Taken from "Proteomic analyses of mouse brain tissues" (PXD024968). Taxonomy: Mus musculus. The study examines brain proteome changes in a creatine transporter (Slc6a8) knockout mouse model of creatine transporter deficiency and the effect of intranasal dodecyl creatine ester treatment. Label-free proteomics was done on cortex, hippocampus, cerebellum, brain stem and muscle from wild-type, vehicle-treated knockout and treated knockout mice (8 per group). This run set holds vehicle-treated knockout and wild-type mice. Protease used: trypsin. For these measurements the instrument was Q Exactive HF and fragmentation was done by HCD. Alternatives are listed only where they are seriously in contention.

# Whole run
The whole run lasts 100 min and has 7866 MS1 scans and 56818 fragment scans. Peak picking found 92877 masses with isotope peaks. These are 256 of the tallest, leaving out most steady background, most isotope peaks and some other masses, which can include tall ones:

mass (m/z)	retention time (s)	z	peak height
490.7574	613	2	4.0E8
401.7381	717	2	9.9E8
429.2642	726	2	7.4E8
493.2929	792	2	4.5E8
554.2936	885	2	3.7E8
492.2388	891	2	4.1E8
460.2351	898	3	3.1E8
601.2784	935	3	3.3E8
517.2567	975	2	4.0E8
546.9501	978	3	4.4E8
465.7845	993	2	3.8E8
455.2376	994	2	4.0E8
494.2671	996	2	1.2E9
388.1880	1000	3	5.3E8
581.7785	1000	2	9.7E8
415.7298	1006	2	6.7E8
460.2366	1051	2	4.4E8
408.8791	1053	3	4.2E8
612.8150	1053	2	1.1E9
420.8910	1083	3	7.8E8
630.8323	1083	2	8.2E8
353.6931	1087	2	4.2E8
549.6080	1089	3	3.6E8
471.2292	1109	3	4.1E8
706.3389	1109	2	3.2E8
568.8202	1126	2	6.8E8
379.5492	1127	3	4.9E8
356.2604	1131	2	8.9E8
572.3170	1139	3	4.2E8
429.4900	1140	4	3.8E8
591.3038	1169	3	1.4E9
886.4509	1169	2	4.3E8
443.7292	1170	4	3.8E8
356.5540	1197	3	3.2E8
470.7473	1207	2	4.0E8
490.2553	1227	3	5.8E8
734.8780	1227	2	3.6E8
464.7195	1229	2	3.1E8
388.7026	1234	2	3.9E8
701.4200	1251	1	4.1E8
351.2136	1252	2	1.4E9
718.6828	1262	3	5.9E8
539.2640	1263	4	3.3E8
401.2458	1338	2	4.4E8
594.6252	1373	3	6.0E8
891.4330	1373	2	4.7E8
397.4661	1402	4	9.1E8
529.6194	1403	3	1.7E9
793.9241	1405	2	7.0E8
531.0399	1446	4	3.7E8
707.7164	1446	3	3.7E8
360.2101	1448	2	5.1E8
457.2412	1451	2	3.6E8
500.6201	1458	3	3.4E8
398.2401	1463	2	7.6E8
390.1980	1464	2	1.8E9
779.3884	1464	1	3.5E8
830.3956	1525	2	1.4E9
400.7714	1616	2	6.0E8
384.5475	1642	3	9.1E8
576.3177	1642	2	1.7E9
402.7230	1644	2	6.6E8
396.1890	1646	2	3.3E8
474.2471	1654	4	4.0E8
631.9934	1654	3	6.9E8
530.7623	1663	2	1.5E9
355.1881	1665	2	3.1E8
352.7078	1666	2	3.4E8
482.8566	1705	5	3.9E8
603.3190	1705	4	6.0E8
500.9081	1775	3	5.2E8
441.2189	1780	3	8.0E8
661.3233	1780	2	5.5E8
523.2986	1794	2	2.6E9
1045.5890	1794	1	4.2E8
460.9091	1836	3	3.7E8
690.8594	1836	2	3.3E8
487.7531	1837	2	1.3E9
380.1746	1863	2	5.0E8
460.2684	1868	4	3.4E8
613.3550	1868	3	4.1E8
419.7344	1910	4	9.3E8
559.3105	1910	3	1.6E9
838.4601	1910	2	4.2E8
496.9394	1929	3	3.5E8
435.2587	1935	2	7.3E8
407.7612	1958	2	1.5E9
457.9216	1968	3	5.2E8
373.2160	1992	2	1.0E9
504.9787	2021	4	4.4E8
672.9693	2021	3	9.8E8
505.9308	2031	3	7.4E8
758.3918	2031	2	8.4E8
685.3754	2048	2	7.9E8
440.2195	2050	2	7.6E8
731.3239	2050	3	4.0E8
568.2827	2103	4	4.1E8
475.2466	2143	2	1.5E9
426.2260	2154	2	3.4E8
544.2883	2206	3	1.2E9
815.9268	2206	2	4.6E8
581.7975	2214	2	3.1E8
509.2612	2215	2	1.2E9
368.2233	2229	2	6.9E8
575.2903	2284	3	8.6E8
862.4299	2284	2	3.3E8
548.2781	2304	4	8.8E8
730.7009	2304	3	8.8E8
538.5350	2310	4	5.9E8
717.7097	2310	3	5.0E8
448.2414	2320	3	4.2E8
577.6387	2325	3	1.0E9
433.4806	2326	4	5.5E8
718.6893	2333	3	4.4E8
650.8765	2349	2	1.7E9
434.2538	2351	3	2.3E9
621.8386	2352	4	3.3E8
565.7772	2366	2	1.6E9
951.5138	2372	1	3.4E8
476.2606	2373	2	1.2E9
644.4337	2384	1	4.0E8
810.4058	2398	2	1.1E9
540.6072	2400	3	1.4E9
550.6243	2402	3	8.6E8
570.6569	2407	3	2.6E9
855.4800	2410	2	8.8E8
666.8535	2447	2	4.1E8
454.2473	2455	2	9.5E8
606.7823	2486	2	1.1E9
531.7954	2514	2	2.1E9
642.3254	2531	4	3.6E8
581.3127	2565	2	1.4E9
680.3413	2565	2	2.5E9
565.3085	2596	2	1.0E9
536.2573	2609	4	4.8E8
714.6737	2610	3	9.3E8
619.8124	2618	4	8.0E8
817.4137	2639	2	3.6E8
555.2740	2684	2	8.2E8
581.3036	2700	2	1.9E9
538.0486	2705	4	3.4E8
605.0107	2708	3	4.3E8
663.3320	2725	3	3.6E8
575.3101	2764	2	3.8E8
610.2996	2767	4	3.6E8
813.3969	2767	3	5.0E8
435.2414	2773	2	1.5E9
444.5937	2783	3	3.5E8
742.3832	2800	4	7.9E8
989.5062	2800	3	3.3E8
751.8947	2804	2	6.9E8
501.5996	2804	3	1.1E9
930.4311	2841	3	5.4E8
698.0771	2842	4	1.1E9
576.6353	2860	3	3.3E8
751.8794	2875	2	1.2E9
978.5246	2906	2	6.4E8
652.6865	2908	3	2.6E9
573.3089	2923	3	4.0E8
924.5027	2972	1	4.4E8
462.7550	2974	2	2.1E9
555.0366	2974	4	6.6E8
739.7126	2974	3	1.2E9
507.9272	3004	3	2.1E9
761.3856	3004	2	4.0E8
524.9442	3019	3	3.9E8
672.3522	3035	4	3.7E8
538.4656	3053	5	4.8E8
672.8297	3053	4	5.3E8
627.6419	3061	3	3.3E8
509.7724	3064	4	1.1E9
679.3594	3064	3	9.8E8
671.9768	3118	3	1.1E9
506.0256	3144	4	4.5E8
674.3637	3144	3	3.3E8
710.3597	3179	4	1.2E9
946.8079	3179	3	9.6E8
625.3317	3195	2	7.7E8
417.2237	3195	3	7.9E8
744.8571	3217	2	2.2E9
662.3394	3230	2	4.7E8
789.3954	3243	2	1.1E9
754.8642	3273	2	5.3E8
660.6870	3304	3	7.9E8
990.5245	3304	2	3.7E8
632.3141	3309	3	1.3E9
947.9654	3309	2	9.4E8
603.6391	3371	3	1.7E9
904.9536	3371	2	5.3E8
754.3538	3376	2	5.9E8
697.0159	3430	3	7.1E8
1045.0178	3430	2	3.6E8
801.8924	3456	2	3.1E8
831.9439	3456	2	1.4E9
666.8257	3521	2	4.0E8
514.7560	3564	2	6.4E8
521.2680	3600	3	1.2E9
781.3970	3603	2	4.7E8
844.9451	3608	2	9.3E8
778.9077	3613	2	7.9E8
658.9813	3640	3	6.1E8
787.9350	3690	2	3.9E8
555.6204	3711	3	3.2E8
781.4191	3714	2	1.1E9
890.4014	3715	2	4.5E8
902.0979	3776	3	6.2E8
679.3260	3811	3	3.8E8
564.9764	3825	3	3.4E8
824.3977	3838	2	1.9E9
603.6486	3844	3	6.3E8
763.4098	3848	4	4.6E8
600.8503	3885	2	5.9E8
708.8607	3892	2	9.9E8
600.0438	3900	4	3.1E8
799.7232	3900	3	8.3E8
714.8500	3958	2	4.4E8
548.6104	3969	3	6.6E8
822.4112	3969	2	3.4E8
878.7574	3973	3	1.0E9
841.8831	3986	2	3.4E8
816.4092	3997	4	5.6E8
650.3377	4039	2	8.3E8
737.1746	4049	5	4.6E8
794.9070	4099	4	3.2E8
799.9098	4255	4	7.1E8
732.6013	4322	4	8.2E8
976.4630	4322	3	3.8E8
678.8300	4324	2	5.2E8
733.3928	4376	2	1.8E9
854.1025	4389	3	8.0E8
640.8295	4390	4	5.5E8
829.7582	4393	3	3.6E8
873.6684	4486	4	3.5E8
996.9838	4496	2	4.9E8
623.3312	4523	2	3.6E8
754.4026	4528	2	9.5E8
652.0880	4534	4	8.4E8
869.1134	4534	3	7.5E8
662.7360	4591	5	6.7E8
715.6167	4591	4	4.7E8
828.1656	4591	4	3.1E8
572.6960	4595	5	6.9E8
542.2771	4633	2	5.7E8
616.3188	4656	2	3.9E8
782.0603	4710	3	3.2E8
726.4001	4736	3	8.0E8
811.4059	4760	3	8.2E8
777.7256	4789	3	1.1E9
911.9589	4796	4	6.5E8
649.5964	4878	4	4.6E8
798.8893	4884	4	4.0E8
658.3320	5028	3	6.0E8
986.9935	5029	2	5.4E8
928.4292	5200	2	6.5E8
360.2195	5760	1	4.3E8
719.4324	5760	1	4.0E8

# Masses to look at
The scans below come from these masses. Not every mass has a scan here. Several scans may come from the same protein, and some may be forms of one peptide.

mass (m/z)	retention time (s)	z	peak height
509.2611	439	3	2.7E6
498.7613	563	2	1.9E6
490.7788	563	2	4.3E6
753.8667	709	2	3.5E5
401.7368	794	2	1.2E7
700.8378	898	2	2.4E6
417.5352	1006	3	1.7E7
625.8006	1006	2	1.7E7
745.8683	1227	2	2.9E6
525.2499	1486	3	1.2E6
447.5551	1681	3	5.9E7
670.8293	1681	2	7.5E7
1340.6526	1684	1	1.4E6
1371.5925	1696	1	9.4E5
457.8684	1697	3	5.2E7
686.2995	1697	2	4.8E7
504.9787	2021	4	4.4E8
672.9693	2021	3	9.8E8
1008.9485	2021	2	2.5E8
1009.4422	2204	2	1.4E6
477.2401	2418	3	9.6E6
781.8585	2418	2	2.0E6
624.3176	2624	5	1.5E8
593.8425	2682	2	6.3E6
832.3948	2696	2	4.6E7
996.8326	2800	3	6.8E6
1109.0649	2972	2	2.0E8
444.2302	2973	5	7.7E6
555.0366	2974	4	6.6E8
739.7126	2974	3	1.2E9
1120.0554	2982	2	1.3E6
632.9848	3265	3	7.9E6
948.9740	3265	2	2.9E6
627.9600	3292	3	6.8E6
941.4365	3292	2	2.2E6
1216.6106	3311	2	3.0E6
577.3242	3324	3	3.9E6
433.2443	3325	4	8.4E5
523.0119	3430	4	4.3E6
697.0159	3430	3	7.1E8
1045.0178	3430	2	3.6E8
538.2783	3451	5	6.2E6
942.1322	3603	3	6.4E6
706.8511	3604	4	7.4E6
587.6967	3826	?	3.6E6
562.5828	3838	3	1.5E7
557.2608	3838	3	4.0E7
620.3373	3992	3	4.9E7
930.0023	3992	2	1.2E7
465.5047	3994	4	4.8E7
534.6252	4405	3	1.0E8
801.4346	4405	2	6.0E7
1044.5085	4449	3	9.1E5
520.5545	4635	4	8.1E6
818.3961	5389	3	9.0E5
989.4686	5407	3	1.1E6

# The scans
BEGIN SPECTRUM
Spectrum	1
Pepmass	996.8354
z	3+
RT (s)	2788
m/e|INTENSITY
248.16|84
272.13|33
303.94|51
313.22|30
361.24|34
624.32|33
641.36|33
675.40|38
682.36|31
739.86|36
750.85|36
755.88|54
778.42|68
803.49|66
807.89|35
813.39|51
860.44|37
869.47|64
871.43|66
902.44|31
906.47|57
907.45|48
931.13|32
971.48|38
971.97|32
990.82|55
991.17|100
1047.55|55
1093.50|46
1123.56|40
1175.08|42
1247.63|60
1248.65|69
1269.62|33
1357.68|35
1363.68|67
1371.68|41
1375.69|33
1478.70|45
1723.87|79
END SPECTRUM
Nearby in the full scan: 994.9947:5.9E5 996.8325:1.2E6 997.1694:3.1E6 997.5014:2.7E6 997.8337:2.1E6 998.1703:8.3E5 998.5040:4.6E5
Sequences that fit:
  KALQEAHQQTLDDLQAEEDKVNTLTK + a sodium ion in place of a proton (+21.982 Da) (site open) (confidence 90%)
Annotated peaks: 248.16 [y2], 313.22 [b3], 361.24 [y3], 624.32 [b6-NH3], 641.36 [b6], 675.40 [y6], 682.36 [b12++], 739.86 [b13++], 755.88 [y13++], 778.42 [b7], 803.49 [y7], 813.39 [y14++], 860.44 [b15++], 906.47 [b8], 971.48 [b17++], 990.82 [precursor-H2O+++], 991.17 [precursor-NH3+++], 1047.55 [y9], 1093.50 [b19++], 1248.65 [b11], 1269.62 [y11], 1363.68 [b12], 1478.70 [b13]

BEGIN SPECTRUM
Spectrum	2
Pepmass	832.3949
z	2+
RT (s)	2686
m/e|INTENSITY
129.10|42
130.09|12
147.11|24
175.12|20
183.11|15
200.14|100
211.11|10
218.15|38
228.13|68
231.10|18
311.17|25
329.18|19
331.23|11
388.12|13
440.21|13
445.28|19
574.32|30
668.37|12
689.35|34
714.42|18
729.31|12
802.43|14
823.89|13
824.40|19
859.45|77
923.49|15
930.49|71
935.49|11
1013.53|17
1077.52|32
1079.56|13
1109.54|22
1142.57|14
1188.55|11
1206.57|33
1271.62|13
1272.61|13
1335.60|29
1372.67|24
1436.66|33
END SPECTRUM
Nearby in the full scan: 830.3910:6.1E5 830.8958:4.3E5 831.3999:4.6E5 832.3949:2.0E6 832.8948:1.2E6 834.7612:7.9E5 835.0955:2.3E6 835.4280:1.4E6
Sequences that fit:
  NLTEEM[Oxidation]AGLDENIAK (confidence 99%)
Annotated peaks: 129.10 [y1-H2O], 130.09 [y1-NH3], 147.11 [y1], 200.14 [a2], 211.11 [b2-NH3], 218.15 [y2], 228.13 [b2], 231.10 [internal TE], 311.17 [b3-H2O], 329.18 [b3], 331.23 [y3], 440.21 [b4-H2O], 445.28 [y4], 574.32 [y5], 689.35 [y6], 802.43 [y7], 859.45 [y8], 930.49 [y9], 1013.53 [y10-CH4SO], 1077.52 [y10], 1142.57 [y11-CH4SO], 1188.55 [y11-H2O], 1206.57 [y11], 1271.62 [y12-CH4SO], 1335.60 [y12], 1436.66 [y13]

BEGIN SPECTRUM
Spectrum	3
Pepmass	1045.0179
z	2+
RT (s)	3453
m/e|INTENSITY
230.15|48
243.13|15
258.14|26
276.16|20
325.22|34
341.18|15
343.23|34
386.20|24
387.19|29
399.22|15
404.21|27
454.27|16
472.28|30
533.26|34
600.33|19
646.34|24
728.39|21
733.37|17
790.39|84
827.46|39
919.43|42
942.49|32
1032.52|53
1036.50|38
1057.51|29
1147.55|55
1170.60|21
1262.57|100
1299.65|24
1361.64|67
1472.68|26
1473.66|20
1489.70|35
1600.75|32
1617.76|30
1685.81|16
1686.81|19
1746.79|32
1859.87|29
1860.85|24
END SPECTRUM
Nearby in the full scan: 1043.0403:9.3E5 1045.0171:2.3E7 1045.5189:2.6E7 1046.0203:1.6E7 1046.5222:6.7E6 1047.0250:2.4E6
Sequences that fit:
  TKLEQQVDDLEGSLEQEK (confidence 99%)
Annotated peaks: 230.15 [b2], 243.13 [internal LE], 258.14 [y2-H2O], 276.16 [y2], 325.22 [b3-H2O], 343.23 [b3], 386.20 [y3-H2O], 387.19 [y3-NH3], 404.21 [y3], 454.27 [b4-H2O], 472.28 [b4], 533.26 [y4], 600.33 [b5], 646.34 [y5], 728.39 [b6], 733.37 [y6], 790.39 [y7], 827.46 [b7], 919.43 [y8], 942.49 [b8], 1032.52 [y9], 1036.50 [precursor-NH3++], 1057.51 [b9], 1147.55 [y10], 1170.60 [b10], 1262.57 [y11], 1299.65 [b11], 1361.64 [y12], 1472.68 [y13-NH3], 1489.70 [y13], 1600.75 [y14-NH3], 1617.76 [y14], 1685.81 [b15], 1686.81 [b15 13C], 1746.79 [y15], 1859.87 [y16]

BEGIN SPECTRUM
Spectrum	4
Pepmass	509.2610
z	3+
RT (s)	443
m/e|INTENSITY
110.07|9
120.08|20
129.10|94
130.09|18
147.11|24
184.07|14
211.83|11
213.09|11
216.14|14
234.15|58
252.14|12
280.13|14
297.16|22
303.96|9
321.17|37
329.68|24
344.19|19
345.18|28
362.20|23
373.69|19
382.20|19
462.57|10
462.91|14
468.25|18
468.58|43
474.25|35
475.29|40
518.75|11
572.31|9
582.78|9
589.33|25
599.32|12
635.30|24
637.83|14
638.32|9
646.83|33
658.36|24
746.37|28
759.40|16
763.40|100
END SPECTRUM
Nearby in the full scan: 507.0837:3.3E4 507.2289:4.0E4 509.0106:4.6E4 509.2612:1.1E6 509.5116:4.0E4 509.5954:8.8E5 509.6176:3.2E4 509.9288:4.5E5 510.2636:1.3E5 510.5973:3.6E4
Sequences that fit:
  KK[Carbamidomethyl]EFEMSNLQSK (confidence 30%)
  KKEFEM[Carbamidomethyl]SNLQSK (confidence 15%)
  KKEFE[Carbamidomethyl]MSNLQSK (confidence 10%)
  KKE[Carbamidomethyl]FEMSNLQSK (confidence 10%)
The doubt is over which residue is modified.
Annotated peaks under the best match: 120.08 [Imm-F], 129.10 [y1-H2O], 130.09 [y1-NH3], 147.11 [y1], 216.14 [y2-H2O], 234.15 [y2], 329.68 [y6-H2O++], 344.19 [y3-H2O], 345.18 [y3-NH3], 362.20 [y3], 475.29 [y4], 572.31 [y5-NH3], 589.33 [y5], 637.83 [b10-H2O++], 638.32 [b10-NH3++], 646.83 [b10++], 658.36 [y6-H2O]

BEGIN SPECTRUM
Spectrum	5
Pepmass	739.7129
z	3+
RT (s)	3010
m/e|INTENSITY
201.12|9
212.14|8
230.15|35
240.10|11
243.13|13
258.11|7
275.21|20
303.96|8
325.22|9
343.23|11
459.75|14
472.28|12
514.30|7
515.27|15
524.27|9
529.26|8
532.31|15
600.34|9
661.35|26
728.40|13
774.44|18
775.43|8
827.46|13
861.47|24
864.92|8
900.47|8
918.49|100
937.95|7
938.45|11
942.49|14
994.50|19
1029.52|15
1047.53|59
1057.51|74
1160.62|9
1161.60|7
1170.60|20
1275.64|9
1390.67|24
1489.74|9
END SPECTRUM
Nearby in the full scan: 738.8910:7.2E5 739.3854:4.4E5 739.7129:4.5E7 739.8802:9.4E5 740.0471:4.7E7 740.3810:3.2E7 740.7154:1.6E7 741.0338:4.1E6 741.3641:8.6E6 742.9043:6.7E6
Against scan 3, this peptide measures about 128.10 Da heavier. Shared peaks include scan 3's b3, b4, b5, b6, b7, b8, b9 and b10. Moved by the same mass: that scan's y3 to 532.31 (y4 here), y4 to 661.35 (y5 here), y5 to 774.44 (y6 here), y6 to 861.47 (y7 here), y7 to 918.49 (y8 here).
Sequences that fit:
  TKLEQQVDDLEGSLEQEKK (confidence 99%)
Annotated peaks: 201.12 [internal SL], 212.14 [b2-H2O], 230.15 [b2], 240.10 [internal EQ-H2O], 243.13 [internal LE], 258.11 [internal EQ], 275.21 [y2], 325.22 [b3-H2O], 343.23 [b3], 459.75 [y8++], 472.28 [b4], 514.30 [y4-H2O], 515.27 [y9-H2O++], 524.27 [y9++], 529.26 [b9++], 532.31 [y4], 600.34 [b5], 661.35 [y5], 728.40 [b6], 774.44 [y6], 827.46 [b7], 861.47 [y7], 864.92 [y15-NH3++], 900.47 [y8-H2O], 918.49 [y8], 937.95 [y16++], 938.45 [y16++ 13C], 942.49 [b8], 994.50 [y17++], 1029.52 [y9-H2O], 1047.53 [y9], 1057.51 [b9], 1160.62 [y10], 1170.60 [b10], 1275.64 [y11], 1390.67 [y12], 1489.74 [y13]

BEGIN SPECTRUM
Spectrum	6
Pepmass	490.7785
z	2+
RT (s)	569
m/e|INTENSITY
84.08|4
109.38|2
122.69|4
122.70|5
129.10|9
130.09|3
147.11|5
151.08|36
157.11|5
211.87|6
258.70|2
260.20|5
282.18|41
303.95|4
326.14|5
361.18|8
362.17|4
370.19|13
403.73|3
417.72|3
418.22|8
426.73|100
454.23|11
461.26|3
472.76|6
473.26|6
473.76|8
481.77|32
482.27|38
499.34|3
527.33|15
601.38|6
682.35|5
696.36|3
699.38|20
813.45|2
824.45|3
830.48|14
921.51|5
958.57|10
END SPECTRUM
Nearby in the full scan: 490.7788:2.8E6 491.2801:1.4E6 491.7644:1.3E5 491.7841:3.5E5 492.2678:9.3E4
Sequences that fit: no confident match

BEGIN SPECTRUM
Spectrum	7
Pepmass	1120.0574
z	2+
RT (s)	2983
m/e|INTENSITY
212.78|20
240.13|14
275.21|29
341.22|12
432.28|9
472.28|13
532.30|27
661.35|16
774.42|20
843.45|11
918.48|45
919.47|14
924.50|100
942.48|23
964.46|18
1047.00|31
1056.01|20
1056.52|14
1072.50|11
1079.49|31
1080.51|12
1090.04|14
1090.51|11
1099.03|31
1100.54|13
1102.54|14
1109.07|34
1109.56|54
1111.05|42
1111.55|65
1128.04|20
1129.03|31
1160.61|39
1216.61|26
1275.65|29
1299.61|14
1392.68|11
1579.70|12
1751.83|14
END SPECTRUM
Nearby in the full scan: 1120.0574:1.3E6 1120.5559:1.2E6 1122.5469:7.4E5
Compared with scan 5, this peptide measures about 21.98 Da heavier. The peaks in common include scan 5's b4, y2, y4, y5, y6, y8, y10 and y11. Moved by the same mass: scan 5's b8 to 964.46, b9 to 1079.49.
Sequences that fit:
  TKLEQQVDDLEGSLEQEKK with a sodium ion in place of a proton (+21.982 Da); the site is not settled (confidence 85%)
Annotated peaks: 275.21 [y2], 472.28 [b4], 532.30 [y4], 661.35 [y5], 774.42 [y6], 843.45 [y7-H2O], 918.48 [y8], 964.46 [b8], 1047.00 [b18++], 1079.49 [b9], 1111.05 [precursor-H2O++], 1111.55 [precursor-NH3++], 1160.61 [y10], 1275.65 [y11]

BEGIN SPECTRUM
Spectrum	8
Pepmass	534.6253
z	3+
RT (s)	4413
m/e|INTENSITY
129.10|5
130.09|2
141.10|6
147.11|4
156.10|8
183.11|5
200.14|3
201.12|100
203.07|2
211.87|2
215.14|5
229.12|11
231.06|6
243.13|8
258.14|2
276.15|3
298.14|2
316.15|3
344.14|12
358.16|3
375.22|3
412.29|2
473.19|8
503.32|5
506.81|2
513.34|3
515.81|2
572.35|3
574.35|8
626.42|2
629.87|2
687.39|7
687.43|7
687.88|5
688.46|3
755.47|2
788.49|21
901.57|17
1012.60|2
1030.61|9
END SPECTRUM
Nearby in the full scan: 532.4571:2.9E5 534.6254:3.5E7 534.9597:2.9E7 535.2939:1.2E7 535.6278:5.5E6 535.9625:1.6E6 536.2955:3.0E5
Sequences that fit:
  DIDDLELTLAKVEK (confidence 99%)
Annotated peaks: 129.10 [y1-H2O], 130.09 [y1-NH3], 147.11 [y1], 200.14 [internal AK], 201.12 [a2], 203.07 [internal DD-CO], 215.14 [internal LT], 229.12 [b2], 231.06 [internal DD], 243.13 [internal LE], 258.14 [y2-H2O], 276.15 [y2], 316.15 [a3], 344.14 [b3], 358.16 [internal DLE], 375.22 [y3], 412.29 [internal LAKV], 473.19 [internal DDLE], 503.32 [y4], 506.81 [y9-H2O++], 515.81 [y9++], 572.35 [y10++], 574.35 [y5], 629.87 [y11++], 687.39 [y12++], 687.43 [y6], 788.49 [y7], 901.57 [y8], 1012.60 [y9-H2O], 1030.61 [y9]

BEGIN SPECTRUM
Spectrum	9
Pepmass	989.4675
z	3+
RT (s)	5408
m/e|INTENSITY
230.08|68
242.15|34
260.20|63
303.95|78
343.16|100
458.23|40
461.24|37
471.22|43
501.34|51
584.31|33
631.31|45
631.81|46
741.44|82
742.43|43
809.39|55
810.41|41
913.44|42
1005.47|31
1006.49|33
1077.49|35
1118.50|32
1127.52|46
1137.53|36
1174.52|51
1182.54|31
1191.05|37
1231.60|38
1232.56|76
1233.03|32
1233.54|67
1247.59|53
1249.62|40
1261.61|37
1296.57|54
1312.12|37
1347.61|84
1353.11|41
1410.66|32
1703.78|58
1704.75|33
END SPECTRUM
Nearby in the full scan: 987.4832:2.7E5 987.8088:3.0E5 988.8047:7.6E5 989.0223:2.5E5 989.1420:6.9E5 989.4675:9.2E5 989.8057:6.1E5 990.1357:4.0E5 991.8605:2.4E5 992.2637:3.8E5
Sequences that fit:
  NDLQLQVQAEADGLADAEERC[Carbamidomethyl]DQLIK with an aluminium ion in place of three protons (+23.958 Da); the site is not settled (confidence 40%)
Annotated peaks: 230.08 [b2], 242.15 [internal GLA], 260.20 [y2], 343.16 [b3], 471.22 [b4], 501.34 [y4], 584.31 [b5], 631.31 [y10++], 631.81 [y10++ 13C], 809.39 [y14++], 1233.54 [b22++], 1261.61 [y10]

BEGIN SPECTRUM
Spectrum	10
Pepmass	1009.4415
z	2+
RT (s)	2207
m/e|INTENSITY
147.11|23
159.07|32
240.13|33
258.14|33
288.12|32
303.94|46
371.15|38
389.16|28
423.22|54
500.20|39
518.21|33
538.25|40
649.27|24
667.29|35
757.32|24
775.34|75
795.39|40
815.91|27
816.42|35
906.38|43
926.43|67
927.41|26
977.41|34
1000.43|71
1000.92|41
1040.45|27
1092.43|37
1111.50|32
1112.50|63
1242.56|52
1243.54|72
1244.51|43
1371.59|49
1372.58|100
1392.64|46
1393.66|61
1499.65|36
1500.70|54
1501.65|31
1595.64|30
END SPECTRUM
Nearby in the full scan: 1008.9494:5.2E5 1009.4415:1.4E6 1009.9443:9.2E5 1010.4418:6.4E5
Sequences that fit:
  SAETEKEMAN[Deamidated]MKEDFEK (confidence 65%)
  SAETEKEMANMKEDFEK via the M+1 peak (confidence 30%)
The extra dalton could be deamidation or an isotope peak.
Annotated peaks under the best match: 147.11 [y1], 159.07 [b2], 258.14 [y2-H2O], 288.12 [b3], 371.15 [b4-H2O], 389.16 [b4], 423.22 [y3], 500.20 [b5-H2O], 518.21 [b5], 538.25 [y4], 649.27 [y5-H2O], 667.29 [y5], 757.32 [b7-H2O], 775.34 [b7], 795.39 [y6], 906.38 [b8], 926.43 [y7], 977.41 [b9], 1000.43 [precursor-H2O++], 1000.92 [precursor-NH3++], 1092.43 [b10], 1112.50 [y9], 1243.54 [y10], 1372.58 [y11], 1595.64 [b14]

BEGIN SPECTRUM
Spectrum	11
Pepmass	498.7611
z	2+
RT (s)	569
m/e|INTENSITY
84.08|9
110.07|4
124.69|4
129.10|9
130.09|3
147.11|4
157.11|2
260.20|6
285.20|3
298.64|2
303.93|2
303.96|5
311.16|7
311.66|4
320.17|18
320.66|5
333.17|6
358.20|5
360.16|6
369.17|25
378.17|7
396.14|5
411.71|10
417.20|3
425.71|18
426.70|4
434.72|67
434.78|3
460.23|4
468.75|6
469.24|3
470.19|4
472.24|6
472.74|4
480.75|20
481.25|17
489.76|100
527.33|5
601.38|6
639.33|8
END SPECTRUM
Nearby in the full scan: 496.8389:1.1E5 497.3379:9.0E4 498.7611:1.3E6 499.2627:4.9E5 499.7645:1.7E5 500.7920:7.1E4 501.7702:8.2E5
Sequences that fit: not identified

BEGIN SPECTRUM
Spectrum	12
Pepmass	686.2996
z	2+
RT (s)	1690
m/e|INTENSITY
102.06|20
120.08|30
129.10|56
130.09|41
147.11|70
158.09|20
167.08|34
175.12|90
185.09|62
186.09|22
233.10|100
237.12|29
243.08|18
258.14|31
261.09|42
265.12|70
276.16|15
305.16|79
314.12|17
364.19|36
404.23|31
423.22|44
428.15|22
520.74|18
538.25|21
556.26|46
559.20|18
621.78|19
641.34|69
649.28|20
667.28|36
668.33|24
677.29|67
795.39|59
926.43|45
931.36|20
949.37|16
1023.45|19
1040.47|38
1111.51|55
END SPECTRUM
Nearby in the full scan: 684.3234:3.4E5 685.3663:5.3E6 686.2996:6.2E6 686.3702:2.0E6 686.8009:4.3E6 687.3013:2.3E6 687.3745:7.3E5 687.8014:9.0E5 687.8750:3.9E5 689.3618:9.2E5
Sequences that fit:
  EMANMKEDFEK (confidence 99%)
Annotated peaks: 102.06 [a1], 120.08 [Imm-F], 129.10 [y1-H2O], 130.09 [y1-NH3], 147.11 [y1], 158.09 [internal AN-CO], 186.09 [internal AN], 233.10 [a2], 243.08 [b2-H2O], 258.14 [y2-H2O], 261.09 [b2], 276.16 [y2], 314.12 [b3-H2O], 423.22 [y3], 428.15 [b4-H2O], 520.74 [y8++], 538.25 [y4], 556.26 [y9++], 559.20 [b5-H2O], 621.78 [y10++], 649.28 [y5-H2O], 667.28 [y5], 677.29 [precursor-H2O++], 795.39 [y6], 926.43 [y7], 931.36 [b8-H2O], 949.37 [b8], 1023.45 [y8-NH3], 1040.47 [y8], 1111.51 [y9]

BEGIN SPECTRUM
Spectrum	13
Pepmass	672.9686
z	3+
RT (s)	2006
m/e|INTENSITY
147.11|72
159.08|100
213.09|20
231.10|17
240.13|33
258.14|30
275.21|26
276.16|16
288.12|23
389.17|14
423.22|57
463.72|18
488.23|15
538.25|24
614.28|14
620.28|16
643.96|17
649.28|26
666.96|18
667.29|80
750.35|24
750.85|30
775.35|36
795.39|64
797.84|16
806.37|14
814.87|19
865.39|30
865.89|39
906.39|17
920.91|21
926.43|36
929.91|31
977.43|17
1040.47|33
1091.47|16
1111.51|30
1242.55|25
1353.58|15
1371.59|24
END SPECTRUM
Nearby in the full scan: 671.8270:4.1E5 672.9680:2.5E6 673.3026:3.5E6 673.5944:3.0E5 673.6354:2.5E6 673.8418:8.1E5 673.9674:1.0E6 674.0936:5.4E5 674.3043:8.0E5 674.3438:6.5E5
Against scan 12, the neutral mass is about 645.30 Da heavier. The peaks in common include that scan's y2, y3, y4, y5, y6, y7, y8 and y9. Shifted by that mass: that scan's b2 to 906.39 (b8 here).
Sequences that fit:
  SAETEKEMANMKEDFEK (confidence 99%)
Annotated peaks: 147.11 [y1], 159.08 [b2], 213.09 [internal ET-H2O], 231.10 [internal ET], 258.14 [y2-H2O], 276.16 [y2], 288.12 [b3], 389.17 [b4], 423.22 [y3], 463.72 [y7++], 488.23 [internal ETEK], 538.25 [y4], 620.28 [y15+++], 643.96 [y16+++], 649.28 [y5-H2O], 666.96 [precursor-H2O+++], 667.29 [y5], 750.35 [y12++], 750.85 [y12++ 13C], 775.35 [b7], 795.39 [y6], 797.84 [b14++], 814.87 [y13++], 865.39 [y14++], 865.89 [y14++ 13C], 906.39 [b8], 920.91 [y15-H2O++], 926.43 [y7], 929.91 [y15++], 977.43 [b9], 1040.47 [y8], 1091.47 [b10], 1111.51 [y9], 1242.55 [y10], 1353.58 [y11-H2O], 1371.59 [y11]

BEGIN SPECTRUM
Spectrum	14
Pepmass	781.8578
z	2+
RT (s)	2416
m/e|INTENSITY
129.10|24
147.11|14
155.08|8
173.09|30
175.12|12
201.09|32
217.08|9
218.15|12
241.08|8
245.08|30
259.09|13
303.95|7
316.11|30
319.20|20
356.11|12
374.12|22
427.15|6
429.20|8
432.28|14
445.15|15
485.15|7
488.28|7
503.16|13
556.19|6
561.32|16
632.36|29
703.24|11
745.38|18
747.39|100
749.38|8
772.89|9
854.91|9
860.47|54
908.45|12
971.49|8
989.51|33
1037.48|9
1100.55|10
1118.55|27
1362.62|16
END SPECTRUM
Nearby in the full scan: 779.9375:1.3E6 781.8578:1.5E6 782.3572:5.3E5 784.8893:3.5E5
Sequences that fit:
  AEDEEEIN[Deamidated]AELTAK (confidence 99%)
Annotated peaks: 129.10 [y1-H2O], 147.11 [y1], 173.09 [a2], 201.09 [b2], 217.08 [internal ED-CO], 218.15 [y2], 241.08 [internal EE-H2O], 245.08 [internal ED], 259.09 [internal EE], 316.11 [b3], 319.20 [y3], 356.11 [internal EDE-H2O], 374.12 [internal EDE], 427.15 [b4-H2O], 429.20 [internal EIN[Deamidated]A], 432.28 [y4], 445.15 [b4], 503.16 [internal EDEE], 556.19 [b5-H2O], 561.32 [y5], 632.36 [y6], 703.24 [b6], 747.39 [y7], 860.47 [y8], 971.49 [y9-H2O], 989.51 [y9], 1100.55 [y10-H2O], 1118.55 [y10], 1362.62 [y12]

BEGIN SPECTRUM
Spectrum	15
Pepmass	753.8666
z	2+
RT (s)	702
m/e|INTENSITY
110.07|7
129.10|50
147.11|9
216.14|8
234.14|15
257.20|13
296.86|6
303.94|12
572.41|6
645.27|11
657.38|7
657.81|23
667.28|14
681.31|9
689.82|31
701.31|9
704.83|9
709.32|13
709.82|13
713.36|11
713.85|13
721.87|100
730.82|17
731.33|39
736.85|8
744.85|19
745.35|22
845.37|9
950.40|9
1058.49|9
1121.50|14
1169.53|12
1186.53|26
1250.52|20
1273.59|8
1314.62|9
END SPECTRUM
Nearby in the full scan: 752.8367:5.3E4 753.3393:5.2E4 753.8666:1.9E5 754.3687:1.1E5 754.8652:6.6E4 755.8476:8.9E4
Sequences that fit:
  KKEFEM[Oxidation]SNLQSK and a sodium ion in place of a proton (+21.982 Da), position not fixed by the fragments (confidence 40%)
Annotated peaks: 129.10 [y1-H2O], 147.11 [y1], 216.14 [y2-H2O], 234.14 [y2], 257.20 [b2], 681.31 [y11-NH3++], 689.82 [y11++], 721.87 [precursor-CH4SO++], 744.85 [precursor-H2O++], 745.35 [precursor-NH3++], 1121.50 [y9], 1186.53 [y10-CH4SO], 1250.52 [y10], 1273.59 [b10]

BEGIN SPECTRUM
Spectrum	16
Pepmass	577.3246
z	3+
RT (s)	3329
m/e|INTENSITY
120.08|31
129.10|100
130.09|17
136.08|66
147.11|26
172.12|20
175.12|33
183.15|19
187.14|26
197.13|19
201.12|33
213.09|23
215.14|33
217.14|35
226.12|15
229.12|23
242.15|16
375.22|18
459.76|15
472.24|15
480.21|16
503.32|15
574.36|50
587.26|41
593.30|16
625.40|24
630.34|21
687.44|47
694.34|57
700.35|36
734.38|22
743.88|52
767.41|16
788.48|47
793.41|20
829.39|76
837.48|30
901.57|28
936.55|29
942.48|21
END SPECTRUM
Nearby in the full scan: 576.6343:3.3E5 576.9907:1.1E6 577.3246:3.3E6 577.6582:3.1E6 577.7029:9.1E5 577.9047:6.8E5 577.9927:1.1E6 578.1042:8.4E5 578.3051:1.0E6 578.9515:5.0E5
Against scan 8, this peptide measures about 128.10 Da heavier. Shared peaks include scan 8's y1, y3, y4, y5, y6, y7 and y8. Shifted by that mass: that scan's b3 to 472.24 (b4 here).
Sequences that fit:
  KDIDDLELTLAKVEK (confidence 99%)
Annotated peaks: 129.10 [y1-H2O], 130.09 [y1-NH3], 147.11 [y1], 226.12 [b2-H2O], 375.22 [y3], 472.24 [b4], 503.32 [y4], 574.36 [y5], 587.26 [b5], 687.44 [y6], 700.35 [b6], 788.48 [y7], 829.39 [b7], 901.57 [y8], 942.48 [b8]

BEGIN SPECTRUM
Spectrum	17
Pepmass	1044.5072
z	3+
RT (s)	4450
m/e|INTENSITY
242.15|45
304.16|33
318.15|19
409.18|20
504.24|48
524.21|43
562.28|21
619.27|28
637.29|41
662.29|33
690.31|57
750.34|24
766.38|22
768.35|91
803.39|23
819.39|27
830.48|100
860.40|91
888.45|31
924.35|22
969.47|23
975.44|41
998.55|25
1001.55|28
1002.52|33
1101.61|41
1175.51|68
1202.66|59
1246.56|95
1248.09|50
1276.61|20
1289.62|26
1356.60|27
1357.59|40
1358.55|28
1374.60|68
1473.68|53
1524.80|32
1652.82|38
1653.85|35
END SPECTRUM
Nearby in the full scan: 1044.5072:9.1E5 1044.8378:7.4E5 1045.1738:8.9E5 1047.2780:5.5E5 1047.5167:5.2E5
Sequences that fit:
  M[Oxidation]VALMQEKNDLQLQVQAEADGLADAEER (confidence 85%)
  MVALM[Oxidation]QEKNDLQLQVQAEADGLADAEER (confidence 15%)
The doubt is over which residue is modified.
Annotated peaks under the best match: 242.15 [internal LQ], 304.16 [y2], 318.15 [b3], 504.24 [y4], 562.28 [b5], 619.27 [y5], 690.31 [y6], 803.39 [y7], 819.39 [b7], 860.40 [y8], 969.47 [y18-H2O++], 975.44 [y9], 1175.51 [y11], 1246.56 [y12], 1248.09 [b23-H2O++], 1276.61 [y23-H2O++], 1289.62 [b11], 1356.60 [y13-H2O], 1357.59 [y13-NH3], 1374.60 [y13], 1473.68 [y14]

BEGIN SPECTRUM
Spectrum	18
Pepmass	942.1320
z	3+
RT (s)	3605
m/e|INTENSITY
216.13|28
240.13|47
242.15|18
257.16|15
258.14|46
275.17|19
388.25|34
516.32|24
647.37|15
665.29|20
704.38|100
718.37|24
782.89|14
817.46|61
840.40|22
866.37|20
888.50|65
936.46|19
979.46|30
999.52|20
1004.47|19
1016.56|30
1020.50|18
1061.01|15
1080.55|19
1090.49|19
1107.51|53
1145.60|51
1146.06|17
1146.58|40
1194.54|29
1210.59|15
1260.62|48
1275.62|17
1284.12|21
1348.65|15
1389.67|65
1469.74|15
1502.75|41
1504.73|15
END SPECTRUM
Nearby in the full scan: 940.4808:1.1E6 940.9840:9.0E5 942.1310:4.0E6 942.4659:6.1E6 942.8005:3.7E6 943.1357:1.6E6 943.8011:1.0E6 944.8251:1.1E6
Sequences that fit:
  KEFEMSNLQSKIEDEQALGMQLQK (confidence 99%)
Annotated peaks: 216.13 [internal SK], 240.13 [b2-H2O], 242.15 [internal LQ], 257.16 [y2-H2O], 258.14 [b2], 275.17 [y2], 388.25 [y3], 516.32 [y4], 665.29 [b5], 704.38 [y6], 718.37 [b12++], 782.89 [b13++], 817.46 [y7], 840.40 [b14++], 866.37 [b7], 888.50 [y8], 936.46 [precursor-NH3+++], 979.46 [b8], 999.52 [y9-NH3], 1004.47 [b17++], 1016.56 [y9], 1061.01 [b18++], 1080.55 [y19++], 1090.49 [b9-NH3], 1107.51 [b9], 1145.60 [y10], 1146.06 [y20++], 1194.54 [b10], 1210.59 [y21++], 1260.62 [y11], 1275.62 [b22++], 1284.12 [y22++], 1348.65 [y23++], 1389.67 [y12], 1502.75 [y13]

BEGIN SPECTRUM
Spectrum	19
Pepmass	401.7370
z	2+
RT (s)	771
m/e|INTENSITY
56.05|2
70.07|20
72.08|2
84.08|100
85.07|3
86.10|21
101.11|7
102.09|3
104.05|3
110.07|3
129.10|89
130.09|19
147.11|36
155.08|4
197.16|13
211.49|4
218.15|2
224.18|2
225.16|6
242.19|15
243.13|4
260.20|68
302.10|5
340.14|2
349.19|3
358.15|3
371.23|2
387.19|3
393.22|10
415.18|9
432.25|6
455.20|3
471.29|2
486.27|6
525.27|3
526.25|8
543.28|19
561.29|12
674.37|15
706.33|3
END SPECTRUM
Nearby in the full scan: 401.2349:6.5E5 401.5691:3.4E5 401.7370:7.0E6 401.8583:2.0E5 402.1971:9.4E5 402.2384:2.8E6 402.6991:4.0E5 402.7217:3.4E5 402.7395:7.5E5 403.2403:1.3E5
Sequences that fit:
  KLEGDLK (confidence 50%)
  KLEGDIK (confidence 50%)
Leucine and isoleucine cannot be told apart here.
Annotated peaks under the best match: 84.08 [Imm-K-NH3], 86.10 [Imm-L/I], 101.11 [a1], 129.10 [y1-H2O], 130.09 [y1-NH3], 147.11 [y1], 224.18 [b2-H2O], 225.16 [b2-NH3], 242.19 [b2], 243.13 [internal LE], 260.20 [y2], 302.10 [internal EGD], 371.23 [b3], 393.22 [precursor-NH3++], 415.18 [internal LEGD], 432.25 [y4], 525.27 [b5-H2O], 526.25 [b5-NH3], 543.28 [b5], 561.29 [y5], 674.37 [y6]

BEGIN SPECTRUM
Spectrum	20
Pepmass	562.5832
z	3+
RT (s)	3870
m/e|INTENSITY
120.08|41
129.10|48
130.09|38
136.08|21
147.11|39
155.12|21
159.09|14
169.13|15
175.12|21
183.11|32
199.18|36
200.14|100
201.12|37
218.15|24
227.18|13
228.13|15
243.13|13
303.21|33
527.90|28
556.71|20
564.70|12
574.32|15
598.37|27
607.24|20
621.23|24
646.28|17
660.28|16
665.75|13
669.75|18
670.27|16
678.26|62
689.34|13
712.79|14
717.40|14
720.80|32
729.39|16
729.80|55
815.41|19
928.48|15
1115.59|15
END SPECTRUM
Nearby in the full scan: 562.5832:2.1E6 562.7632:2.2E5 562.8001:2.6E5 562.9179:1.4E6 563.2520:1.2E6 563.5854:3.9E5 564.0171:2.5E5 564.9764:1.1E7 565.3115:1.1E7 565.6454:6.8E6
Sequences that fit:
  NLTEEMAGLDENIAK with a calcium ion in place of two protons (+37.947 Da); the site is not settled (confidence 40%)
Annotated peaks: 129.10 [y1-H2O], 130.09 [y1-NH3], 147.11 [y1], 200.14 [a2], 201.12 [y2-NH3], 218.15 [y2], 228.13 [b2], 574.32 [y5], 689.34 [y6], 720.80 [y13-H2O++], 729.80 [y13++]

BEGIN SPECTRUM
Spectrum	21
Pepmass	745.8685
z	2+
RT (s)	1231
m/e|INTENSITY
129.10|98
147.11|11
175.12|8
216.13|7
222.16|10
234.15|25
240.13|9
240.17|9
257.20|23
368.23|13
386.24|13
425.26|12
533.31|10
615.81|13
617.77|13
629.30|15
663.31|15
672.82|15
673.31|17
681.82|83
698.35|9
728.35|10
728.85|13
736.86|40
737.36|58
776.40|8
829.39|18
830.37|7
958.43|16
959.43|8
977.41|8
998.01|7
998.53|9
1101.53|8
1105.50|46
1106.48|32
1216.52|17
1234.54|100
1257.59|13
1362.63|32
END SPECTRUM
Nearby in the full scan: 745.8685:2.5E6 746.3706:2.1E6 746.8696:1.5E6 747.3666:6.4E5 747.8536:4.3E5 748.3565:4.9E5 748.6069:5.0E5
Sequences that fit: no confident match

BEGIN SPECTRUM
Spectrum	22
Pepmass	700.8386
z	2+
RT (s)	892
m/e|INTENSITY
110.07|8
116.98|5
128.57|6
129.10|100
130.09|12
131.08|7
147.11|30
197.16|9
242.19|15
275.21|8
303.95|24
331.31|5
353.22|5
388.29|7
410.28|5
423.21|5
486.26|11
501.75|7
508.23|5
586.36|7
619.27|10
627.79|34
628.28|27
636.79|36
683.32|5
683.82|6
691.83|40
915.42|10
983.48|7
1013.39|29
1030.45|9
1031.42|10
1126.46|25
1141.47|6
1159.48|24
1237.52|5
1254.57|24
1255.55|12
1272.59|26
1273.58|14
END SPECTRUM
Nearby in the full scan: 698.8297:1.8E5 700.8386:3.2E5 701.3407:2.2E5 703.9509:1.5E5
Sequences that fit:
  KLEDEC[Carbamidomethyl]SELKK with a sodium ion in place of a proton (+21.982 Da) (unlocalised) (confidence 90%)
Annotated peaks: 129.10 [y1-H2O], 130.09 [y1-NH3], 147.11 [y1], 242.19 [b2], 275.21 [y2], 353.22 [b3-H2O], 388.29 [y3], 486.26 [b4], 586.36 [y5-H2O], 619.27 [b5-H2O], 627.79 [b10++], 628.28 [y10-NH3++], 636.79 [y10++], 691.83 [precursor-H2O++], 915.42 [y7], 1013.39 [b8], 1030.45 [y8], 1126.46 [b9], 1141.47 [y9-H2O], 1159.48 [y9], 1237.52 [b10-NH3], 1254.57 [b10], 1255.55 [y10-NH3], 1272.59 [y10]

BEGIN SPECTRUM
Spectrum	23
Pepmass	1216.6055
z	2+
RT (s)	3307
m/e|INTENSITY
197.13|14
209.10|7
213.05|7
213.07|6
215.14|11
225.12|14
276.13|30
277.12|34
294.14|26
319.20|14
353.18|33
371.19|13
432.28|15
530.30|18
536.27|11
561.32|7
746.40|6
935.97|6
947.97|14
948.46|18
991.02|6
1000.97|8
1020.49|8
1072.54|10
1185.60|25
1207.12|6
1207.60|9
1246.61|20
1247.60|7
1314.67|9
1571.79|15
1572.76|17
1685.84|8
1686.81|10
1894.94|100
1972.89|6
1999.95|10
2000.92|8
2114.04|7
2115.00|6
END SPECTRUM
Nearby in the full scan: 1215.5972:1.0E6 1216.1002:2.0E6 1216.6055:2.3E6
Sequences that fit: not identified

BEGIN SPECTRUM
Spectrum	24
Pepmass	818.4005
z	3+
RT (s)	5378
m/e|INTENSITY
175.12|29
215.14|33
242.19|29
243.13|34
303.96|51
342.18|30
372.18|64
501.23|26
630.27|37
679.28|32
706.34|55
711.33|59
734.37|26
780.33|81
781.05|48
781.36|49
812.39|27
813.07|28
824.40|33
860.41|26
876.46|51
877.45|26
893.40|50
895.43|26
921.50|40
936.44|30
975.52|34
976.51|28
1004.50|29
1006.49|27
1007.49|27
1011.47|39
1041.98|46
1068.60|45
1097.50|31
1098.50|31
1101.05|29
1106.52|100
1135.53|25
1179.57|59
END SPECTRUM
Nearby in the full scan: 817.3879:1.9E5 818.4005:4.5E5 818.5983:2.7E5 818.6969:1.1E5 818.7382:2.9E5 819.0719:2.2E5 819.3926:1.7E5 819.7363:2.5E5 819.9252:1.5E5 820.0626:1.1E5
Sequences that fit:
  IKELTERAEDEEEINAELTAK, carrying a sodium ion in place of a proton (+21.982 Da) at an undetermined site (confidence 30%)
Annotated peaks: 242.19 [b2], 812.39 [precursor-H2O+++], 1011.47 [b17++], 1041.98 [y18++], 1097.50 [y19-H2O++], 1106.52 [y19++]

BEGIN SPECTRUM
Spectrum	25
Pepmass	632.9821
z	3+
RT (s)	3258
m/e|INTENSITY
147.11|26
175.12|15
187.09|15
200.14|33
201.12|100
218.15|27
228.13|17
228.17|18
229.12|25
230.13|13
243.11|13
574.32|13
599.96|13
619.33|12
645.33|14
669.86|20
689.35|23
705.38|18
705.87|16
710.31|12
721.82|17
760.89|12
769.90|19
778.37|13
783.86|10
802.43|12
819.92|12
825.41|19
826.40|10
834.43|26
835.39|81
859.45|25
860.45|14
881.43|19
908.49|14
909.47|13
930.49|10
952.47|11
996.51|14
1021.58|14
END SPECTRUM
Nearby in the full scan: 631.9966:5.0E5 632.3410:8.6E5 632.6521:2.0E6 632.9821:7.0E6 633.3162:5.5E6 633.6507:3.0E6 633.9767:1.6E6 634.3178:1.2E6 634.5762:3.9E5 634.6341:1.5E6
Sequences that fit: no peptide assigned

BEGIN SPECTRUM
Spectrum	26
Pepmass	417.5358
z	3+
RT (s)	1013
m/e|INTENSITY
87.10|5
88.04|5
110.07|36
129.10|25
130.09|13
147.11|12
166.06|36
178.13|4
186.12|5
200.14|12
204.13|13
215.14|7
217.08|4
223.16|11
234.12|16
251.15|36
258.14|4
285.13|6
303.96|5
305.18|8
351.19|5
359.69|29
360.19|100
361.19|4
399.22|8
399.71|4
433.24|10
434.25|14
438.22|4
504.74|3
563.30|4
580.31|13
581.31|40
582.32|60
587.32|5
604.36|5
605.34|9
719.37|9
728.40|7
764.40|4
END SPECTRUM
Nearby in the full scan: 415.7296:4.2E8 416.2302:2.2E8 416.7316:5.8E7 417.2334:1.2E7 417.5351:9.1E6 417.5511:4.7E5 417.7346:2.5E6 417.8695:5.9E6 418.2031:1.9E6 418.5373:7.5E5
Sequences that fit:
  LEDEC[Carbamidomethyl]SELKK (confidence 90%)
Annotated peaks: 88.04 [Imm-D], 129.10 [y1-H2O], 130.09 [y1-NH3], 147.11 [y1], 215.14 [a2], 438.22 [y7-H2O++], 504.74 [y8++], 604.36 [y5], 764.40 [y6]

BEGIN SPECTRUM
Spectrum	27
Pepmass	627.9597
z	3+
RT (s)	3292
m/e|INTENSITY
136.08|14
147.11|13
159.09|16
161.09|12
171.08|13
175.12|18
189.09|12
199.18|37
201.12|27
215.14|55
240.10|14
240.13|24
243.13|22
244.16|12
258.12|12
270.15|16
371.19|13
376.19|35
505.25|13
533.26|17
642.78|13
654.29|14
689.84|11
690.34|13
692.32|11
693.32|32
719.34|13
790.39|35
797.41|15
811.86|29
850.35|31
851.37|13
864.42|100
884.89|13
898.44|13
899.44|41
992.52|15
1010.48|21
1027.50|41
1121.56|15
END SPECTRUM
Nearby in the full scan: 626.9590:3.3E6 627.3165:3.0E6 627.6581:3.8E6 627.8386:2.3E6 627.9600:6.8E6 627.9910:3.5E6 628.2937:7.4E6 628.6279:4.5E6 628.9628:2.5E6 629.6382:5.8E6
Sequences that fit:
  LEQQVDDLEGSLEQEK + a sodium ion in place of a proton (+21.982 Da) (site open) (confidence 90%)
Annotated peaks: 147.11 [y1], 215.14 [a2], 243.13 [b2], 371.19 [b3], 533.26 [y4], 642.78 [y11++], 692.32 [y12++], 790.39 [y7], 811.86 [y14-NH3++], 884.89 [y15++]

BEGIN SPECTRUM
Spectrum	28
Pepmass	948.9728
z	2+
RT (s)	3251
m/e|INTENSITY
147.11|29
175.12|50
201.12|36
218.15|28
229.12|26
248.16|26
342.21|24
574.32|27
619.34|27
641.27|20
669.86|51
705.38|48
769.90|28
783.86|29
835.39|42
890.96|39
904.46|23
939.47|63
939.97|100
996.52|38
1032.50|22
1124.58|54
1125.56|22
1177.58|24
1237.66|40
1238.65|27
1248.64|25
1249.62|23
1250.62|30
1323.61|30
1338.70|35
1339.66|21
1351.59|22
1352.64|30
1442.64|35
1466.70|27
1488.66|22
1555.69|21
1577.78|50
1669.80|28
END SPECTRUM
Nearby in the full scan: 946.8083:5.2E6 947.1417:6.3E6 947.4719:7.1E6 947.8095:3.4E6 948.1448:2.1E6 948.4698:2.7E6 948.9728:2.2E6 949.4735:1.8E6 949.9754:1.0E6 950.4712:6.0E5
Sequences that fit:
  VKNLTEEMAGLDENIAK with a sodium ion in place of a proton (+21.982 Da); the site is not settled (confidence 40%)
Annotated peaks: 147.11 [y1], 201.12 [y2-NH3], 218.15 [y2], 342.21 [b3], 574.32 [y5], 783.86 [b14++], 835.39 [y15++], 939.97 [precursor-H2O++], 1323.61 [b12], 1442.64 [y13]

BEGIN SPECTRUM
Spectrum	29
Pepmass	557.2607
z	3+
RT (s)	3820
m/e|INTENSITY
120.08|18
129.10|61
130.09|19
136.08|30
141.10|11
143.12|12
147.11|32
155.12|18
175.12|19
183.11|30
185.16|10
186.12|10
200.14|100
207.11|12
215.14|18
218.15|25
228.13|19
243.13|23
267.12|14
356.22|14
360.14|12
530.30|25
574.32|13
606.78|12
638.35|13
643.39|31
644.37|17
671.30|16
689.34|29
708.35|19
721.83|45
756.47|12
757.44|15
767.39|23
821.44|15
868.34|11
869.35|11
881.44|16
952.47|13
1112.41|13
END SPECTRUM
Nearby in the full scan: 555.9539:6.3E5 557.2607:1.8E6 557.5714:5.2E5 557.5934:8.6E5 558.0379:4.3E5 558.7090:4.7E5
Sequences that fit: none found

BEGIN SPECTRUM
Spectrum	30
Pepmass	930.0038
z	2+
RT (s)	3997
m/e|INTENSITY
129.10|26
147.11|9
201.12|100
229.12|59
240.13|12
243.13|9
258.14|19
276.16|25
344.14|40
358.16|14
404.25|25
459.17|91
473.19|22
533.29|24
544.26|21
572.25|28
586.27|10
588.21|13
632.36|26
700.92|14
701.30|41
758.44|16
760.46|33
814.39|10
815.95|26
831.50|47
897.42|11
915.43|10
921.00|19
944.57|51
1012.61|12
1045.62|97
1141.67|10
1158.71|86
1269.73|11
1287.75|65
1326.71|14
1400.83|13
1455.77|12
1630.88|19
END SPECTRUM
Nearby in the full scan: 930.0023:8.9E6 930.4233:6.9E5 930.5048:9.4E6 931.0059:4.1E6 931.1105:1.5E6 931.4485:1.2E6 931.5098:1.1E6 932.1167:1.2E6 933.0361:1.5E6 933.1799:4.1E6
Against scan 8, the neutral mass is about 257.14 Da heavier. Shared peaks include scan 8's b2, b3, y1 and y2. Shifted by that mass: that scan's y3 to 632.36 (y5 here), y4 to 760.46 (y6 here), y5 to 831.50 (y7 here), y6 to 944.57 (y8 here), y7 to 1045.62 (y9 here).
Sequences that fit:
  DIDDLELTLAKVEKEK (confidence 99%)
Annotated peaks: 129.10 [y1-H2O], 147.11 [y1], 201.12 [a2], 229.12 [b2], 243.13 [internal LE], 258.14 [y2-H2O], 276.16 [y2], 344.14 [b3], 358.16 [internal DLE], 404.25 [y3], 459.17 [b4], 473.19 [internal DDLE], 533.29 [y4], 544.26 [a5], 572.25 [b5], 632.36 [y5], 700.92 [y12++], 701.30 [b6], 760.46 [y6], 814.39 [b7], 815.95 [y14++], 831.50 [y7], 897.42 [b8-H2O], 915.43 [b8], 921.00 [precursor-H2O++], 944.57 [y8], 1045.62 [y9], 1141.67 [y10-NH3], 1158.71 [y10], 1269.73 [y11-H2O], 1287.75 [y11], 1326.71 [b12], 1400.83 [y12], 1455.77 [b13], 1630.88 [y14]

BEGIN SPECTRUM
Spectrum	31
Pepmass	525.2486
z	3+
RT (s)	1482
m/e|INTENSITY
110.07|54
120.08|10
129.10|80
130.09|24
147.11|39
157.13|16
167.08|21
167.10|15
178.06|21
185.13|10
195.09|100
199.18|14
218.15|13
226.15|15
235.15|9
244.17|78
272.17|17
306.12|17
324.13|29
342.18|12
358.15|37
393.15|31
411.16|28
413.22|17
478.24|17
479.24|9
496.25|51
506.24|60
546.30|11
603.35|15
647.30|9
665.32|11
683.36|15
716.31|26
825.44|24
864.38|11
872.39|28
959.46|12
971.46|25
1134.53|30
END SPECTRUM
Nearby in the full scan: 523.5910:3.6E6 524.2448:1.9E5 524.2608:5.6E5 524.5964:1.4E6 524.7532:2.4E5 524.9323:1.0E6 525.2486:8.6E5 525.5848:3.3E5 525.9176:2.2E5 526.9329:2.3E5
Sequences that fit:
  EMANMKEDFEKAK via the M+3 peak (confidence 50%)
  GHEAEDSRVM[Oxidation]LWK (confidence 15%)
Different peptides fit this precursor.
Annotated peaks under the best match: 120.08 [Imm-F], 129.10 [y1-H2O], 130.09 [y1-NH3], 147.11 [y1], 218.15 [y2], 647.30 [y11-NH3++]

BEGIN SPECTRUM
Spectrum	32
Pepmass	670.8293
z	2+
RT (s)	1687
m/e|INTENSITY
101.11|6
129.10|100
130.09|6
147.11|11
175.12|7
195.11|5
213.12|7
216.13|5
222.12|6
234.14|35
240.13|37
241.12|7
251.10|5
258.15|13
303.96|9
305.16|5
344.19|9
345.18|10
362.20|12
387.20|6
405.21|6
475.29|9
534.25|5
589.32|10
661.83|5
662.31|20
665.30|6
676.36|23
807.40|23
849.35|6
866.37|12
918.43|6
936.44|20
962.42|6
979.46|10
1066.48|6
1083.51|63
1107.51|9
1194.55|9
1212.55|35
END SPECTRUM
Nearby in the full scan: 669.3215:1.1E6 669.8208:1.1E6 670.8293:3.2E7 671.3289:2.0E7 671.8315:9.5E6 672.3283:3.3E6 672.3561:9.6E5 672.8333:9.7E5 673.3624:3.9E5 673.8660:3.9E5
Relative to scan 18, the neutral mass is about 1483.73 Da lighter. Recurring here: scan 18's b2, b5, b7, b8, b9 and b10.
Sequences that fit:
  KEFEMSNLQSK (confidence 99%)
Annotated peaks: 101.11 [a1], 129.10 [y1-H2O], 130.09 [y1-NH3], 147.11 [y1], 216.13 [y2-H2O], 234.14 [y2], 240.13 [b2-H2O], 241.12 [b2-NH3], 258.15 [b2], 344.19 [y3-H2O], 345.18 [y3-NH3], 362.20 [y3], 387.20 [b3-H2O], 405.21 [b3], 475.29 [y4], 534.25 [b4], 589.32 [y5], 661.83 [precursor-H2O++], 662.31 [precursor-NH3++], 665.30 [b5], 676.36 [y6], 807.40 [y7], 849.35 [b7-NH3], 866.37 [b7], 918.43 [y8-H2O], 936.44 [y8], 962.42 [b8-NH3], 979.46 [b8], 1066.48 [y9-NH3], 1083.51 [y9], 1107.51 [b9], 1194.55 [b10], 1212.55 [y10]

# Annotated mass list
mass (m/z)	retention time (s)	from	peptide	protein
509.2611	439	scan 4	KK[Carbamidomethyl]EFEMSNLQSK (only a guess)	Myh4 (or a close relative), if the peptide is right
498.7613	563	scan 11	not assigned	-
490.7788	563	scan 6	not assigned	-
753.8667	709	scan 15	KKEFEM[Oxidation]SNLQSK + a sodium ion in place of a proton (+21.982 Da) (site open) (only a guess)	Myh4 (or a close relative), if the peptide is right
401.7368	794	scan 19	KLEGDLK (I or L uncertain)	Myh4 (or a close relative)
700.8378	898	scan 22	KLEDEC[Carbamidomethyl]SELKK with a sodium ion in place of a proton (+21.982 Da); the site is not settled	Myh4 (or a close relative)
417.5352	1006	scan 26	LEDEC[Carbamidomethyl]SELKK	Myh4 (or a close relative)
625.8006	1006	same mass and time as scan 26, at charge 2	LEDEC[Carbamidomethyl]SELKK	Myh4 (or a close relative)
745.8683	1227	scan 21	not assigned	-
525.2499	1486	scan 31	EMANMKEDFEKAK via the M+3 peak (uncertain)	Myh4, if the peptide is right
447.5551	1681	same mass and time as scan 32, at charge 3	KEFEMSNLQSK	Myh4 (or a close relative)
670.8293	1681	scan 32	KEFEMSNLQSK	Myh4 (or a close relative)
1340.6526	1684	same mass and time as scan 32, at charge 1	KEFEMSNLQSK	Myh4 (or a close relative)
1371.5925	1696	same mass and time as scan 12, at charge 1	EMANMKEDFEK	Myh4
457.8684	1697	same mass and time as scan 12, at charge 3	EMANMKEDFEK	Myh4
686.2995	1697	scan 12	EMANMKEDFEK	Myh4
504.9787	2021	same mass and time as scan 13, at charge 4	SAETEKEMANMKEDFEK	Myh4
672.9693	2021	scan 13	SAETEKEMANMKEDFEK	Myh4
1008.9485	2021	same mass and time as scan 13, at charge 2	SAETEKEMANMKEDFEK	Myh4
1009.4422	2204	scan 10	SAETEKEMAN[Deamidated]MKEDFEK (uncertain)	Myh4
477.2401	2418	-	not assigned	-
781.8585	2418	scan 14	AEDEEEIN[Deamidated]AELTAK	Myh4 (or a close relative)
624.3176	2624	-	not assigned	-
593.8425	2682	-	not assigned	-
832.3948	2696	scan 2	NLTEEM[Oxidation]AGLDENIAK	Myh4 (or a close relative)
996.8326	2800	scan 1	KALQEAHQQTLDDLQAEEDKVNTLTK and a sodium ion in place of a proton (+21.982 Da), position not fixed by the fragments	Myh4 (or a close relative)
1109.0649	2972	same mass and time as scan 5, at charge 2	TKLEQQVDDLEGSLEQEKK	Myh4 (or a close relative)
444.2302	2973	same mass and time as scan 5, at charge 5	TKLEQQVDDLEGSLEQEKK	Myh4 (or a close relative)
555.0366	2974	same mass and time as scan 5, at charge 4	TKLEQQVDDLEGSLEQEKK	Myh4 (or a close relative)
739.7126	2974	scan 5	TKLEQQVDDLEGSLEQEKK	Myh4 (or a close relative)
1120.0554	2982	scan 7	TKLEQQVDDLEGSLEQEKK + a sodium ion in place of a proton (+21.982 Da) (site open)	Myh4 (or a close relative)
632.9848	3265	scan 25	not assigned	-
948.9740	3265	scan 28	VKNLTEEMAGLDENIAK plus a sodium ion in place of a proton (+21.982 Da), site not determined (only a guess)	Myh4 (or a close relative), if the peptide is right
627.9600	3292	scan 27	LEQQVDDLEGSLEQEK with a sodium ion in place of a proton (+21.982 Da); the site is not settled	Myh4 (or a close relative)
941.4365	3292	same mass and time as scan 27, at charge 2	LEQQVDDLEGSLEQEK and a sodium ion in place of a proton (+21.982 Da), position not fixed by the fragments	Myh4 (or a close relative)
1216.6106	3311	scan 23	not assigned	-
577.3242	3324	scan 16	KDIDDLELTLAKVEK	Myh4 (or a close relative)
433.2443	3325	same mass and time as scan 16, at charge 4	KDIDDLELTLAKVEK	Myh4 (or a close relative)
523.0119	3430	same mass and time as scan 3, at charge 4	TKLEQQVDDLEGSLEQEK	Myh4 (or a close relative)
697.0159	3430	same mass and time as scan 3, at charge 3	TKLEQQVDDLEGSLEQEK	Myh4 (or a close relative)
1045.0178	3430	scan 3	TKLEQQVDDLEGSLEQEK	Myh4 (or a close relative)
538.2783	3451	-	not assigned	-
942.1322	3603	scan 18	KEFEMSNLQSKIEDEQALGMQLQK	Myh4 (or a close relative)
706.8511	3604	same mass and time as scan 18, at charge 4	KEFEMSNLQSKIEDEQALGMQLQK	Myh4 (or a close relative)
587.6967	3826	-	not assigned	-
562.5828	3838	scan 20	NLTEEMAGLDENIAK and a calcium ion in place of two protons (+37.947 Da), position not fixed by the fragments (only a guess)	Myh4 (or a close relative), if the peptide is right
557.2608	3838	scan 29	not assigned	-
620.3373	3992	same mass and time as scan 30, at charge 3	DIDDLELTLAKVEKEK	Myh4 (or a close relative)
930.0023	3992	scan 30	DIDDLELTLAKVEKEK	Myh4 (or a close relative)
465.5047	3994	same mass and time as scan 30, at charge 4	DIDDLELTLAKVEKEK	Myh4 (or a close relative)
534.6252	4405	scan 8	DIDDLELTLAKVEK	Myh4 (or a close relative)
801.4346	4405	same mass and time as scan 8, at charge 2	DIDDLELTLAKVEK	Myh4 (or a close relative)
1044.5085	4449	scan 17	M[Oxidation]VALMQEKNDLQLQVQAEADGLADAEER (site uncertain)	Myh4
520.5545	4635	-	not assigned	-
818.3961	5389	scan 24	IKELTERAEDEEEINAELTAK with a sodium ion in place of a proton (+21.982 Da); the site is not settled (only a guess)	Myh4, if the peptide is right
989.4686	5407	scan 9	NDLQLQVQAEADGLADAEERC[Carbamidomethyl]DQLIK and an aluminium ion in place of three protons (+23.958 Da), position not fixed by the fragments (only a guess)	Myh4, if the peptide is right

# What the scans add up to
- Scans 1, 2, 3, 5, 7, 8, 10, 12, 13, 14, 16, 17, 18, 19, 22, 26, 27, 30 and 32: 17 peptides of Myosin-4 (Myh4, Q5SX39). These scans cover residues 846-862, 881-908, 930-943, 946-972, 981-995, 1001-1026, 1029-1047, 1058-1064 and 1087-1110 of its 1939 residues. 14 of the peptides could also come from a close relative. Scans 4, 9, 15, 20, 24, 28 and 31 may belong here too.